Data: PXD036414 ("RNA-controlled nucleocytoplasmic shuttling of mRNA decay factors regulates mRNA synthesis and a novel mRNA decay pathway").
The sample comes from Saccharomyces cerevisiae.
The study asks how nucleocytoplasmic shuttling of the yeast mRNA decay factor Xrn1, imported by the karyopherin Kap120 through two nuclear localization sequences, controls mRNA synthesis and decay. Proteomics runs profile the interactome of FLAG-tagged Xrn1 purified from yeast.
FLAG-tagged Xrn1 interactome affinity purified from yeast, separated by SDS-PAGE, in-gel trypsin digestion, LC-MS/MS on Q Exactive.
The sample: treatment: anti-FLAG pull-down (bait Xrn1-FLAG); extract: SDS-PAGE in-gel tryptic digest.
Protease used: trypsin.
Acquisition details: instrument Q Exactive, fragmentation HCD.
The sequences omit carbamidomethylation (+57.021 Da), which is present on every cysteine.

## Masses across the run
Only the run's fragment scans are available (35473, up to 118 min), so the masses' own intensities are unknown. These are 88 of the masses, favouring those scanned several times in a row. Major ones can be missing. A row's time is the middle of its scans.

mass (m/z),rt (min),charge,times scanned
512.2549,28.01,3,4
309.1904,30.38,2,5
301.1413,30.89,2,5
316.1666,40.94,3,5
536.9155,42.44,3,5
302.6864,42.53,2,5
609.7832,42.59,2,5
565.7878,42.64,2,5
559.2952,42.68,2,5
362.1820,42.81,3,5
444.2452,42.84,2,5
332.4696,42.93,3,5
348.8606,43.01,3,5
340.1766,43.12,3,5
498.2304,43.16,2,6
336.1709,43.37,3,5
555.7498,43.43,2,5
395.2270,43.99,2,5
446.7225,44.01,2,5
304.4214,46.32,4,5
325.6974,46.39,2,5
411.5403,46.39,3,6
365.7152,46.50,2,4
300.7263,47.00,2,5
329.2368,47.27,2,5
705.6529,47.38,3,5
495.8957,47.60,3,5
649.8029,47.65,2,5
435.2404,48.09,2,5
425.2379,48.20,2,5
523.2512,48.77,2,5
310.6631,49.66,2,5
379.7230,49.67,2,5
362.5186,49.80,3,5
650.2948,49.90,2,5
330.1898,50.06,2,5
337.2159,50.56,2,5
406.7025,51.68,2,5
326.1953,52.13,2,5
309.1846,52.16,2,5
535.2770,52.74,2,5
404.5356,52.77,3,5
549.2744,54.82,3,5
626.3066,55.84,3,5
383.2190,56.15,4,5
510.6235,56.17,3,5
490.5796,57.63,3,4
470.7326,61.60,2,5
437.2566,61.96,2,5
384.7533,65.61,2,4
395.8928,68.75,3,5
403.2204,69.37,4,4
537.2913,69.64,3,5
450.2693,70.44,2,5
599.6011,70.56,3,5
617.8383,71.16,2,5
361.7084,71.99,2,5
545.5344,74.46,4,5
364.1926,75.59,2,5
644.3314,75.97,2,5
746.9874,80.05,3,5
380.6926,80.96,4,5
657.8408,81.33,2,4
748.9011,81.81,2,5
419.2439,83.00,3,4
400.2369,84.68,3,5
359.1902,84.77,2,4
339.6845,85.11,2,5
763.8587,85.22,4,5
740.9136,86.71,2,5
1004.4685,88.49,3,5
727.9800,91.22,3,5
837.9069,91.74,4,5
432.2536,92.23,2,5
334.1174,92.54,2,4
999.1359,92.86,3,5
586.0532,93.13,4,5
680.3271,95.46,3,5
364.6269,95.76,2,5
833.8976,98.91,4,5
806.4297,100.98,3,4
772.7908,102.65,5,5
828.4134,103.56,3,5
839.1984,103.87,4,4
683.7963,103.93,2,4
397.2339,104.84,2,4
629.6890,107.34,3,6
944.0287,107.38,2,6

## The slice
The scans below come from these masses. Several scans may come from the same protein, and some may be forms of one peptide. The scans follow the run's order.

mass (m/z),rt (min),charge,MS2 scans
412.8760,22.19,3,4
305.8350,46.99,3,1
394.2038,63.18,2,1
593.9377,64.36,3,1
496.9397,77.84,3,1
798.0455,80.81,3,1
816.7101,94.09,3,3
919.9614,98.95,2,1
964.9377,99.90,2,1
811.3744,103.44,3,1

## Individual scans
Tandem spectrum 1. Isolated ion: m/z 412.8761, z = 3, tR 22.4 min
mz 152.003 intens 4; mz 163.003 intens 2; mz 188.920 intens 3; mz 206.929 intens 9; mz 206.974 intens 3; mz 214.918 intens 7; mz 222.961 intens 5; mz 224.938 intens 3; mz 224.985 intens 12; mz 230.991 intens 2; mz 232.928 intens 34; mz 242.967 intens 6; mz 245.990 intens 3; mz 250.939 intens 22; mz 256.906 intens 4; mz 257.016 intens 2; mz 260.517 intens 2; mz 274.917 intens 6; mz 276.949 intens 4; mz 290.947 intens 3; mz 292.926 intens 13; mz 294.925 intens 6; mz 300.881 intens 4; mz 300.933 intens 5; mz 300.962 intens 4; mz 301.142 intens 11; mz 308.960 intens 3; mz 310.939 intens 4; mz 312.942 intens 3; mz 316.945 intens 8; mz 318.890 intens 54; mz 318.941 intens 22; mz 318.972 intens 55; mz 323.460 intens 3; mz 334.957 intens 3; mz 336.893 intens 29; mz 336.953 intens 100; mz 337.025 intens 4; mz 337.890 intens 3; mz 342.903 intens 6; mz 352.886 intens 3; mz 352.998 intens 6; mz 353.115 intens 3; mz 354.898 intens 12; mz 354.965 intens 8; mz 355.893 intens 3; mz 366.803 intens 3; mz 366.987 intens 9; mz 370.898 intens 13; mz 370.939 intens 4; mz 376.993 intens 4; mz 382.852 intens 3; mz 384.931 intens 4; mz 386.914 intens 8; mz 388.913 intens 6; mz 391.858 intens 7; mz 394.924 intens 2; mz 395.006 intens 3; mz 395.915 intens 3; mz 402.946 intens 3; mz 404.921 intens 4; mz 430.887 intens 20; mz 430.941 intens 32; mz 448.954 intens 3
Possible identities: unidentified

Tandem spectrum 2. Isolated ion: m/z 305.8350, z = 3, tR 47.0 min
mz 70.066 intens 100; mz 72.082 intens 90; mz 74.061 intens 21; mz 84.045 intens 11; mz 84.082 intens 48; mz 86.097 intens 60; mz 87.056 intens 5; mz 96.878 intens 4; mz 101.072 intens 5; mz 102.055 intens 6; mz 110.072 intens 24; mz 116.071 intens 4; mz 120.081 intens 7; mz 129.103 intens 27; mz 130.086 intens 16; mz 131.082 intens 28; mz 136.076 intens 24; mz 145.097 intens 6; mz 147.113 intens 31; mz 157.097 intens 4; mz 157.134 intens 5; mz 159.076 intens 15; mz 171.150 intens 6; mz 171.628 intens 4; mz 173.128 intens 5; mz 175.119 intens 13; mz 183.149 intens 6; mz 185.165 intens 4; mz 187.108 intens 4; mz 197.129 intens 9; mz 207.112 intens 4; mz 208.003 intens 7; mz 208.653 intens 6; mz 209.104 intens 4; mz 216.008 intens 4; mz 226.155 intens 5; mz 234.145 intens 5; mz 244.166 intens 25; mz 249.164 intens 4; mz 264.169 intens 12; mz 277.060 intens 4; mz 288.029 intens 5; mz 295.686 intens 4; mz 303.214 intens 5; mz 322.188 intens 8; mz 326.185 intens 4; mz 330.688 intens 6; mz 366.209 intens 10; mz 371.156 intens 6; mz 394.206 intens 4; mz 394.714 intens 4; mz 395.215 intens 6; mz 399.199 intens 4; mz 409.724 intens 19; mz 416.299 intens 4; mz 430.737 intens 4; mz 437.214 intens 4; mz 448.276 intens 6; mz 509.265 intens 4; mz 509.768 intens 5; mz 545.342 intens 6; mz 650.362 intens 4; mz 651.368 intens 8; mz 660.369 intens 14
Possible identities: {"PSADELRK": "99%"}
Assignments:
- y1, 147.113
- y1(2+), 74.061
- y2, 303.214
- y3, 416.299
- y3(2+), 208.653
- y4, 545.342
- y5, 660.369
- y5(2+), 330.688
- y6(2+), 366.209
- y7(2+), 409.724
- b4, 371.156
- y1-H2O, 129.103
- y1-NH3, 130.086
- y4-H2O(2+), 264.169
- a2, 157.097
- immonium P, 70.066
- immonium E-H2O, 84.045
- immonium K-NH3, 84.082
- immonium L/I, 86.097
- immonium E, 102.055

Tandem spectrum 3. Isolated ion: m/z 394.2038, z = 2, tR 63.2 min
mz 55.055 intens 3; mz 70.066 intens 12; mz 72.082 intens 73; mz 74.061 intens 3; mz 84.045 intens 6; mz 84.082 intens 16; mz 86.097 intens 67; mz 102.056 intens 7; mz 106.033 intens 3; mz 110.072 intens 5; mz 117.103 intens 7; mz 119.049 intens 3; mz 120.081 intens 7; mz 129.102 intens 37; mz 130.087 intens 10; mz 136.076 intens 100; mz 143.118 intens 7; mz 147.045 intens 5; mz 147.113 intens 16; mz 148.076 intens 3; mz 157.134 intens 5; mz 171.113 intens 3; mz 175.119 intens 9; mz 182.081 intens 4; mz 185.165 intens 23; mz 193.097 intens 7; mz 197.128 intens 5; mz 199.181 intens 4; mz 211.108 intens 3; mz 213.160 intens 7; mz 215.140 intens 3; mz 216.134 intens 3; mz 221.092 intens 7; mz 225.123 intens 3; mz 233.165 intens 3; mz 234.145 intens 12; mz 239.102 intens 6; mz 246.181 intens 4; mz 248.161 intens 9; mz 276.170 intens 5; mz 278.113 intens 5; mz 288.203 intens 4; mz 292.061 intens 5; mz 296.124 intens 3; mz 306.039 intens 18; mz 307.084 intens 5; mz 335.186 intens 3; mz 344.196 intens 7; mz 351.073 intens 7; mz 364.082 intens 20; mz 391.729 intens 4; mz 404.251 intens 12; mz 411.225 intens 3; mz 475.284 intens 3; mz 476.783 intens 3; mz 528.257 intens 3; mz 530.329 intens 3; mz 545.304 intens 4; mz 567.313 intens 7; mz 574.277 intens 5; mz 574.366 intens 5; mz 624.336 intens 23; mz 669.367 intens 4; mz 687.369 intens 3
Possible identities: {"YGYGLSK": "99%"}
Assignments:
- y1, 147.113
- y2, 234.145
- y4, 404.251
- y5, 567.313
- y6, 624.336
- b2, 221.092
- y1-H2O, 129.102
- y1-NH3, 130.087
- y2-H2O, 216.134
- a2, 193.097
- GYG internal, 278.113
- immonium K-NH3, 84.082
- immonium L/I, 86.097
- immonium Y, 136.076

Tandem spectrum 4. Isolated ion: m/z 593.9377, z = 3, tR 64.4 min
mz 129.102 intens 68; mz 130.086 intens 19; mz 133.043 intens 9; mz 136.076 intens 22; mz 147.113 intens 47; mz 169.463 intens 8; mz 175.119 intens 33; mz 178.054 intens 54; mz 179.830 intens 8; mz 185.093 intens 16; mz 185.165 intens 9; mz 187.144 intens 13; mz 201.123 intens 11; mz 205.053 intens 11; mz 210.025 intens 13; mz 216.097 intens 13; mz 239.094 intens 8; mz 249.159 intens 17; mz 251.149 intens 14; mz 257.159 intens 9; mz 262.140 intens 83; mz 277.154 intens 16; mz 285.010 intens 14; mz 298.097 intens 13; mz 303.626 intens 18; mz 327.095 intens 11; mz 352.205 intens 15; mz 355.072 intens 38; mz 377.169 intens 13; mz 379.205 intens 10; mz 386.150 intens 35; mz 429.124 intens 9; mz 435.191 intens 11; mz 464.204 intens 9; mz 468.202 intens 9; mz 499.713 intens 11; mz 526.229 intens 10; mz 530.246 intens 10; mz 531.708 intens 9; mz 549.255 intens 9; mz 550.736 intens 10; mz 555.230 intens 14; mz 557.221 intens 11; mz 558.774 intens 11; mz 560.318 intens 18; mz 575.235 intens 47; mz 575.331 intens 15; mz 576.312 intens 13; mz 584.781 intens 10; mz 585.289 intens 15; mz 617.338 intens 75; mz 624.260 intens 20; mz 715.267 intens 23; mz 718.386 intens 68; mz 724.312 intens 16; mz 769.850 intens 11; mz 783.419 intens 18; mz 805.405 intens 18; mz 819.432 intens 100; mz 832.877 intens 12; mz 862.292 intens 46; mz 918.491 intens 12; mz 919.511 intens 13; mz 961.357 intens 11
Possible identities: {"HCGISCM[Oxidation]VTTGGTNLR": "99%"}
Assignments:
- y1, 175.119
- y5, 560.318
- y6, 617.338
- y7, 718.386
- y8, 819.432
- y9, 918.491
- b2, 298.097
- b4, 468.202
- b5, 555.230
- b6, 715.267
- b7, 862.292
- b8, 961.357
- b9(2+), 531.708
- TGG internal, 216.097
- immonium C(cam), 133.043

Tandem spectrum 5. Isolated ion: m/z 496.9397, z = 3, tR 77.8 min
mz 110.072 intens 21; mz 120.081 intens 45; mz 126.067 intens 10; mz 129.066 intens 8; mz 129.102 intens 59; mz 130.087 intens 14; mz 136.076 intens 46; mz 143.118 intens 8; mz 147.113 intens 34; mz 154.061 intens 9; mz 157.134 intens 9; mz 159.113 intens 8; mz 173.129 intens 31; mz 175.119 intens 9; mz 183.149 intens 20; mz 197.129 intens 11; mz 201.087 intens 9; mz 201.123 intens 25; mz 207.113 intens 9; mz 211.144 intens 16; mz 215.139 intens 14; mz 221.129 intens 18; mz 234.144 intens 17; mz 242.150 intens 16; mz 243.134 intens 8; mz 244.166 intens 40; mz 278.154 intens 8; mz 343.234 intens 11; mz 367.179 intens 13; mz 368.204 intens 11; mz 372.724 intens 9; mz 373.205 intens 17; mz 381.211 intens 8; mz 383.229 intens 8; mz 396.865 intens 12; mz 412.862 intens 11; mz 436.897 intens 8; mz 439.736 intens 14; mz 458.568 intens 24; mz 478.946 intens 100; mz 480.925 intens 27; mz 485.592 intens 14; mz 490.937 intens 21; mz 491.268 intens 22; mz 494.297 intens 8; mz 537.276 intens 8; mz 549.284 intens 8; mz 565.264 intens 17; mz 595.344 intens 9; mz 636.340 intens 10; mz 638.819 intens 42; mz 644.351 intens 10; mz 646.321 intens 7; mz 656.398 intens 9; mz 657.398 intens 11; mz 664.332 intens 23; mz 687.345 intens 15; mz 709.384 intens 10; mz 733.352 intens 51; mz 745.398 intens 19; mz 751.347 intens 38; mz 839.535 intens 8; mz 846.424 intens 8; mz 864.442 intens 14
Possible identities: {"QKLHCLNTLFSK": "99%"}
Assignments:
- y1, 147.113
- y2, 234.144
- y3, 381.211
- y4, 494.297
- y5, 595.344
- y6, 709.384
- y1-H2O, 129.102
- y1-NH3, 130.087
- p-H2O(3+), 490.937
- immonium H, 110.072
- immonium F, 120.081
- p-H2O(3+) iso1, 491.268

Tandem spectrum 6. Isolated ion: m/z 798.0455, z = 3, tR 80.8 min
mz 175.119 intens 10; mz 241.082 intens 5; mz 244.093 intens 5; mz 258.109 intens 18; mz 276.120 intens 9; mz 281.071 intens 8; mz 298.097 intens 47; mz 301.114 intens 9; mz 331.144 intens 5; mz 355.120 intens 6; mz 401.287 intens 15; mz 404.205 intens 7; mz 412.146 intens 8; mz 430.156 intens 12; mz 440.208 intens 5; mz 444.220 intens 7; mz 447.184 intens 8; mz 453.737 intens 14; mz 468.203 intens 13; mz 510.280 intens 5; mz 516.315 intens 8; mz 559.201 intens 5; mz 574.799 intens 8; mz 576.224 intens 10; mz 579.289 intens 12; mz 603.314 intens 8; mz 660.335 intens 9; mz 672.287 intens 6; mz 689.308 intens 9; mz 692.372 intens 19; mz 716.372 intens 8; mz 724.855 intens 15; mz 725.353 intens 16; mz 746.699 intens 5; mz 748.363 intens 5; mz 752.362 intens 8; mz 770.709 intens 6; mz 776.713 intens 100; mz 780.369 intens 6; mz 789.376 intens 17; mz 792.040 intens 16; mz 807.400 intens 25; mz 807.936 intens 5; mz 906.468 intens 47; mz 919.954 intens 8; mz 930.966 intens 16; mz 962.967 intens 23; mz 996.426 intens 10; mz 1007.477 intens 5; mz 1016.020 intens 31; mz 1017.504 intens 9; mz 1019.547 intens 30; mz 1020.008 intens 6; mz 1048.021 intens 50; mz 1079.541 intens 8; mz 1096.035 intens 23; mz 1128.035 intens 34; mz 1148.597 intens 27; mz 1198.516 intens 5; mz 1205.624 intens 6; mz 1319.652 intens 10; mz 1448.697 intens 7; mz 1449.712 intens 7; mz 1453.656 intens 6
Against scan 4, the neutral mass is about 612.32 Da heavier. Recurring here: that scan's b2, b4 and y1.
Possible identities: {"HCGISCM[Oxidation]VTTGGTNLRDDILR": "90%"}
Assignments:
- y1, 175.119
- y3, 401.287
- y4, 516.315
- y17(2+), 962.967
- y19(2+), 1048.021
- y20(2+), 1128.035
- y20(3+), 752.362
- b2, 298.097
- b3, 355.120
- b4, 468.203
- b18(2+), 996.426
- y17-CH4SO(2+), 930.966
- y19-CH4SO(2+), 1016.020
- y20-CH4SO(2+), 1096.035
- a4, 440.208
- p-CH4SO(3+), 776.713
- p-H2O(3+), 792.040
- CGI internal, 331.144

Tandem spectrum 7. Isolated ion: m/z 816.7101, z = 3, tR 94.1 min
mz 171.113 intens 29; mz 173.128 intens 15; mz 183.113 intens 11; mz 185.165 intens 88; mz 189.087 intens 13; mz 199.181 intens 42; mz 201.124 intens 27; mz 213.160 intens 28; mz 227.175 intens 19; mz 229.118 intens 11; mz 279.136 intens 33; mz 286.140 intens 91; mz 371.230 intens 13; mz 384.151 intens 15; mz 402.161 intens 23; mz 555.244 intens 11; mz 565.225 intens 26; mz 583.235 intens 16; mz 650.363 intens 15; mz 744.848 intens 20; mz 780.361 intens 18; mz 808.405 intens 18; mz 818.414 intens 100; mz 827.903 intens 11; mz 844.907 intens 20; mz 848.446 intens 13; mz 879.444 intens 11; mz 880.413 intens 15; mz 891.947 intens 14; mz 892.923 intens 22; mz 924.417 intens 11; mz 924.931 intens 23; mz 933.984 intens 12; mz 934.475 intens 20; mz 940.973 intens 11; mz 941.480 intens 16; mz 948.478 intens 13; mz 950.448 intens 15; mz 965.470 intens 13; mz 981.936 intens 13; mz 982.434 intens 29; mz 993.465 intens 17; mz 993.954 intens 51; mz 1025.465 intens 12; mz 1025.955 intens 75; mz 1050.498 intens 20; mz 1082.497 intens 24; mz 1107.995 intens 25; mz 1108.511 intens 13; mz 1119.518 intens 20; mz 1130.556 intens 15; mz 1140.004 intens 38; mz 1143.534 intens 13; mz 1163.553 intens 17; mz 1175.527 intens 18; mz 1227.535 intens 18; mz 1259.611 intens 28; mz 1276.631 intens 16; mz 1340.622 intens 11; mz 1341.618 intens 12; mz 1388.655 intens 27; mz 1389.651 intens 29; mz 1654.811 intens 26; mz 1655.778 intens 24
Possible identities: {"VADLSDCSLFIM[Oxidation]DEADKM[Oxidation]LSR": "90%"}
Assignments:
- y5, 650.363
- y8, 965.470
- y10, 1227.535
- y11, 1340.622
- y15(2+), 924.417
- y16(2+), 981.936
- y17(2+), 1025.465
- b2, 171.113
- b3, 286.140
- b10, 1108.511
- y7-H2O, 818.414
- y16(2+) iso1, 982.434
- y11 iso1, 1341.618

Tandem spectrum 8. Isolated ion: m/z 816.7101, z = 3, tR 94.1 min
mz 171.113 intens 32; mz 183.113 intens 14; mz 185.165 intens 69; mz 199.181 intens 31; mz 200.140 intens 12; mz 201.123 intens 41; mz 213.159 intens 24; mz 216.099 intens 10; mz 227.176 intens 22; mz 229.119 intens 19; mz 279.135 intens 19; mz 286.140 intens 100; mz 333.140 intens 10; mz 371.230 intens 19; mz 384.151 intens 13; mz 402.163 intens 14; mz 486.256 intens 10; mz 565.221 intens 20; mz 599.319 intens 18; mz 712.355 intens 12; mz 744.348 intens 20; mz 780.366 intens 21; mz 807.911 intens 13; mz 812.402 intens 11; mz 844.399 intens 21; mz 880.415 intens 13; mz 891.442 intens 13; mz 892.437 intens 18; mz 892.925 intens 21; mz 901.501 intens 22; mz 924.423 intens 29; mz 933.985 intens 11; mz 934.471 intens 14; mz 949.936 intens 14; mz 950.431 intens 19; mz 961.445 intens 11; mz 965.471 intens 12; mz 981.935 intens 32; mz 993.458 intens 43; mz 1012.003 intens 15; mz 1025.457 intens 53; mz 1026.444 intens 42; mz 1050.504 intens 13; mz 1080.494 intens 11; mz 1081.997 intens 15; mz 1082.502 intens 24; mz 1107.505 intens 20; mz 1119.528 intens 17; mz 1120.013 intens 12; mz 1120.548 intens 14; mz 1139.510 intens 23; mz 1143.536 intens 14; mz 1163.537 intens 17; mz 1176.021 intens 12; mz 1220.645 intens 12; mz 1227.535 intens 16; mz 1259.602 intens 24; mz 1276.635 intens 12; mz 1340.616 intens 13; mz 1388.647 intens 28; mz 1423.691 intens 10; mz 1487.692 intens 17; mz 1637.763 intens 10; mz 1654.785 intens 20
Same precursor as scan 7 and at about the same time. Recurring here: scan 7's b2, b3, y8, y10, y11, y15(2+), y16(2+) and y17(2+).
Possible identities: {"VADLSDCSLFIM[Oxidation]DEADKM[Oxidation]LSR": "99%"}
Assignments:
- y8, 965.471
- y9, 1080.494
- y10, 1227.535
- y11, 1340.616
- y12, 1487.692
- y12(2+), 744.348
- y14(2+), 844.399
- y15(2+), 924.423
- y16(2+), 981.935
- y17(2+), 1025.457
- y18(2+), 1081.997
- y19(2+), 1139.510
- b2, 171.113
- b3, 286.140
- b5, 486.256
- b9, 961.445
- y10-CH4SO, 1163.537
- y12-CH4SO, 1423.691
- y14-CH4SO(2+), 812.402
- y16-CH4SO(2+), 949.936
- y17-CH4SO(2+), 993.458
- y19-CH4SO(2+), 1107.505
- y16-CH4SO(2+) iso1, 950.431
- y18(2+) iso1, 1082.502

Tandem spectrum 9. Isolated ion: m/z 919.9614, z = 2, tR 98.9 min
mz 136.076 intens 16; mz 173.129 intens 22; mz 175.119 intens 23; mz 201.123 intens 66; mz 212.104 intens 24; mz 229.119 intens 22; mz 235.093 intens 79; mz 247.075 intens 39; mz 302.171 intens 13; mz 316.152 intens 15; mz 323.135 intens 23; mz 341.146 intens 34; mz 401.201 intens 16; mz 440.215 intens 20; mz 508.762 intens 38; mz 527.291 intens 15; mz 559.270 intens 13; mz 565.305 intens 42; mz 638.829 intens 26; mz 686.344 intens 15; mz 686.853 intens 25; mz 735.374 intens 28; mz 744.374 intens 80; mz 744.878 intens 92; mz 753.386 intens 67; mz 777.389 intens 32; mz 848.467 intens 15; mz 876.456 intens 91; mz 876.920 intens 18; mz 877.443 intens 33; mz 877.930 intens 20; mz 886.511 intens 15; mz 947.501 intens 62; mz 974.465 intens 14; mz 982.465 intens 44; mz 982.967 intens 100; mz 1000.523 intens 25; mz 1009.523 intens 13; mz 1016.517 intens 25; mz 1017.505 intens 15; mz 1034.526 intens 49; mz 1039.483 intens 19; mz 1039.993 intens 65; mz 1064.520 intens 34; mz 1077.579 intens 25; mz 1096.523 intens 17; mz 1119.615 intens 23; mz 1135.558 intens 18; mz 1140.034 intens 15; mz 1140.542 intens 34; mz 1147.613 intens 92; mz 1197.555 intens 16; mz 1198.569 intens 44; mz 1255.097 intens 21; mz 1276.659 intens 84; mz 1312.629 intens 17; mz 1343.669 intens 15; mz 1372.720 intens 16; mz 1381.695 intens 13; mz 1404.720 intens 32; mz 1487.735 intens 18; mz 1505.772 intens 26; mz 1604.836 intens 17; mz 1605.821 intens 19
Possible identities: {"QRLESYVASIEQTVTD": "99%"}
Assignments:
- y2, 235.093
- y12, 1312.629
- b4, 527.291
- b6, 777.389
- b7, 876.456
- b8, 947.501
- b9, 1034.526
- b10, 1147.613
- b11, 1276.659
- b11(2+), 638.829
- b12, 1404.720
- b13, 1505.772
- b13(2+), 753.386
- b14, 1604.836
- y3-H2O, 316.152
- b9-H2O, 1016.517
- b9-NH3, 1017.505
- b9-H2O(2+), 508.762
- b10-H2O(2+), 565.305
- b13-H2O, 1487.735
- b13-H2O(2+), 744.374
- b13-NH3(2+), 744.878
- a7, 848.467
- a10, 1119.615
- SI-CO internal, 173.129
- SI internal, 201.123
- TVT internal, 302.171
- ASIE internal, 401.201
- immonium Y, 136.076

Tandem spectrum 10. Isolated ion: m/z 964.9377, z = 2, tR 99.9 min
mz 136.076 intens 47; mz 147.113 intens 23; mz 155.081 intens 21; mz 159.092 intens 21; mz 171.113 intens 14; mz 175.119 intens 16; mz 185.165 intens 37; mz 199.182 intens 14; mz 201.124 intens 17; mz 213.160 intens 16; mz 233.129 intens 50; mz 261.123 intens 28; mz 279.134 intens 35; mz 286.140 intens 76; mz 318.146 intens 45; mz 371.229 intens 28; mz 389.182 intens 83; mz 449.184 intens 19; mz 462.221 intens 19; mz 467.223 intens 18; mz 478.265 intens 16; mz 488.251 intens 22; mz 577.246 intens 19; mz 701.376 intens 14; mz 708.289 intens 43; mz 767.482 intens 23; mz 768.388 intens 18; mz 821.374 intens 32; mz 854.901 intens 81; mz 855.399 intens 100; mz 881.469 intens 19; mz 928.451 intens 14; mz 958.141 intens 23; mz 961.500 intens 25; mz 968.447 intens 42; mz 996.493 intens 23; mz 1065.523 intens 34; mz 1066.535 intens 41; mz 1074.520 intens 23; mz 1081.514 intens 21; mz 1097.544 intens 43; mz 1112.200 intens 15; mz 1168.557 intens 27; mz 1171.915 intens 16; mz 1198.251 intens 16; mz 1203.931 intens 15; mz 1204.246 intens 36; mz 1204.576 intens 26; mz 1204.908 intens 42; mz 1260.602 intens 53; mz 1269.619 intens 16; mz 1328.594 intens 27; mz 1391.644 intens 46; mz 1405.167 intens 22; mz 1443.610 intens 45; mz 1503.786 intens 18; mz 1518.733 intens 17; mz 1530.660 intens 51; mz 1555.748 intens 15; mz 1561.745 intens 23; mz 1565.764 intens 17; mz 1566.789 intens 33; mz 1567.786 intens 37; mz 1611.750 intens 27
Compared with scan 7, the neutral mass is about 519.25 Da lighter. Recurring here: that scan's b2 and b3. Moved by the same mass: scan 7's y10 to 708.289 (y6 here), y11 to 821.374 (y7 here).
Possible identities: {"VADLSDCSLFIMDEADK": "99%"}
Assignments:
- y1, 147.113
- y4, 462.221
- y5, 577.246
- y6, 708.289
- y7, 821.374
- y8, 968.447
- y9, 1081.514
- y10, 1168.557
- y11, 1328.594
- y12, 1443.610
- y13, 1530.660
- b2, 171.113
- b3, 286.140

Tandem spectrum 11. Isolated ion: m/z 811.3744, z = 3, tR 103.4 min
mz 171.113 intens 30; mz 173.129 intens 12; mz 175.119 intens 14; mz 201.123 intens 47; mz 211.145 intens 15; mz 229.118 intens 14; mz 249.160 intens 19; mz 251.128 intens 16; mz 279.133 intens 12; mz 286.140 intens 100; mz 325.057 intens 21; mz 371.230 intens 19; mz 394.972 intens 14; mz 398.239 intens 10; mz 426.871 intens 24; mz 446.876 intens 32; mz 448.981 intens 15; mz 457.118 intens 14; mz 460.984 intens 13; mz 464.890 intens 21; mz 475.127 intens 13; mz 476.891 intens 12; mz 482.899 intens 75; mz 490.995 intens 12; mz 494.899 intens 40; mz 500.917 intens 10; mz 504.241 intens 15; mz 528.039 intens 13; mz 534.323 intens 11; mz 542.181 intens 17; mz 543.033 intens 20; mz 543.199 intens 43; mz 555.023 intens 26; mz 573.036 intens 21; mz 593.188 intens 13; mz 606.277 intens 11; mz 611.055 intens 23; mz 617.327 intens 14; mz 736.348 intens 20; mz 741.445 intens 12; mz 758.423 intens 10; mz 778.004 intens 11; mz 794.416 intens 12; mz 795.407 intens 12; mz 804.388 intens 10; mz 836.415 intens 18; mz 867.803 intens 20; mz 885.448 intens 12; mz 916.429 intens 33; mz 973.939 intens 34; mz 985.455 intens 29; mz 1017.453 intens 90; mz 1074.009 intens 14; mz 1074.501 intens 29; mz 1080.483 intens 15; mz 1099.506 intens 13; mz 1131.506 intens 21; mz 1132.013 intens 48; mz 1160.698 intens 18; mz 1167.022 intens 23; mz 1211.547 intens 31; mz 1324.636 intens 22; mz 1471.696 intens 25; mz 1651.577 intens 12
Compared with scan 7, the neutral mass is about 16.01 Da lighter. The peaks in common include that scan's b2 and b3. Moved by the same mass, divided by the ion's charge: scan 7's y10 to 1211.547, y11 to 1324.636, y15(2+) to 916.429, y16(2+) to 973.939, y17(2+) to 1017.453.
Possible identities: {"VADLSDCSLFIMDEADKM[Oxidation]LSR": "90%", "VADLSDCSLFIM[Oxidation]DEADKMLSR": "5%"}
Assignments, assuming the first:
- y1, 175.119
- y7, 836.415
- y9, 1080.483
- y10, 1211.547
- y10(2+), 606.277
- y11, 1324.636
- y12, 1471.696
- y12(2+), 736.348
- y15(2+), 916.429
- y16(2+), 973.939
- y17(2+), 1017.453
- y18(2+), 1074.009
- y19(2+), 1131.506
- y20(2+), 1167.022
- b2, 171.113
- b3, 286.140
- y17-CH4SO(2+), 985.455
- y19-CH4SO(2+), 1099.506
- y19(2+) iso1, 1132.013

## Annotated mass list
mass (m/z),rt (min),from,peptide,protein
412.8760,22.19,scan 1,unknown,-
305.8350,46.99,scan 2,PSADELRK,SSB2 (or a close relative)
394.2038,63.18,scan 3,YGYGLSK,CPS1
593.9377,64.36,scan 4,HCGISCM[Oxidation]VTTGGTNLR,DHH1
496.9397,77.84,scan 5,QKLHCLNTLFSK,DHH1
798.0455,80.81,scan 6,HCGISCM[Oxidation]VTTGGTNLRDDILR,DHH1
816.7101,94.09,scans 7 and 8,VADLSDCSLFIM[Oxidation]DEADKM[Oxidation]LSR,DHH1
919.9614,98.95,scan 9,QRLESYVASIEQTVTD,SSB2 (or a close relative)
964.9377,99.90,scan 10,VADLSDCSLFIMDEADK,DHH1
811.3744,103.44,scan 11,VADLSDCSLFIMDEADKM[Oxidation]LSR (site uncertain),DHH1

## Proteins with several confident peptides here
- Scans 2 and 9: 2 peptides of Ribosome-associated molecular chaperone SSB2 (SSB2, P40150). These scans cover residues 544-559 and 590-597 of its 613 residues. Each could also come from a close relative.
- Scans 4, 5, 6, 7, 8, 10 and 11: 5 peptides of ATP-dependent RNA helicase DHH1 (DHH1, P39517). These scans cover residues 140-160, 183-203 and 269-280 of its 506 residues.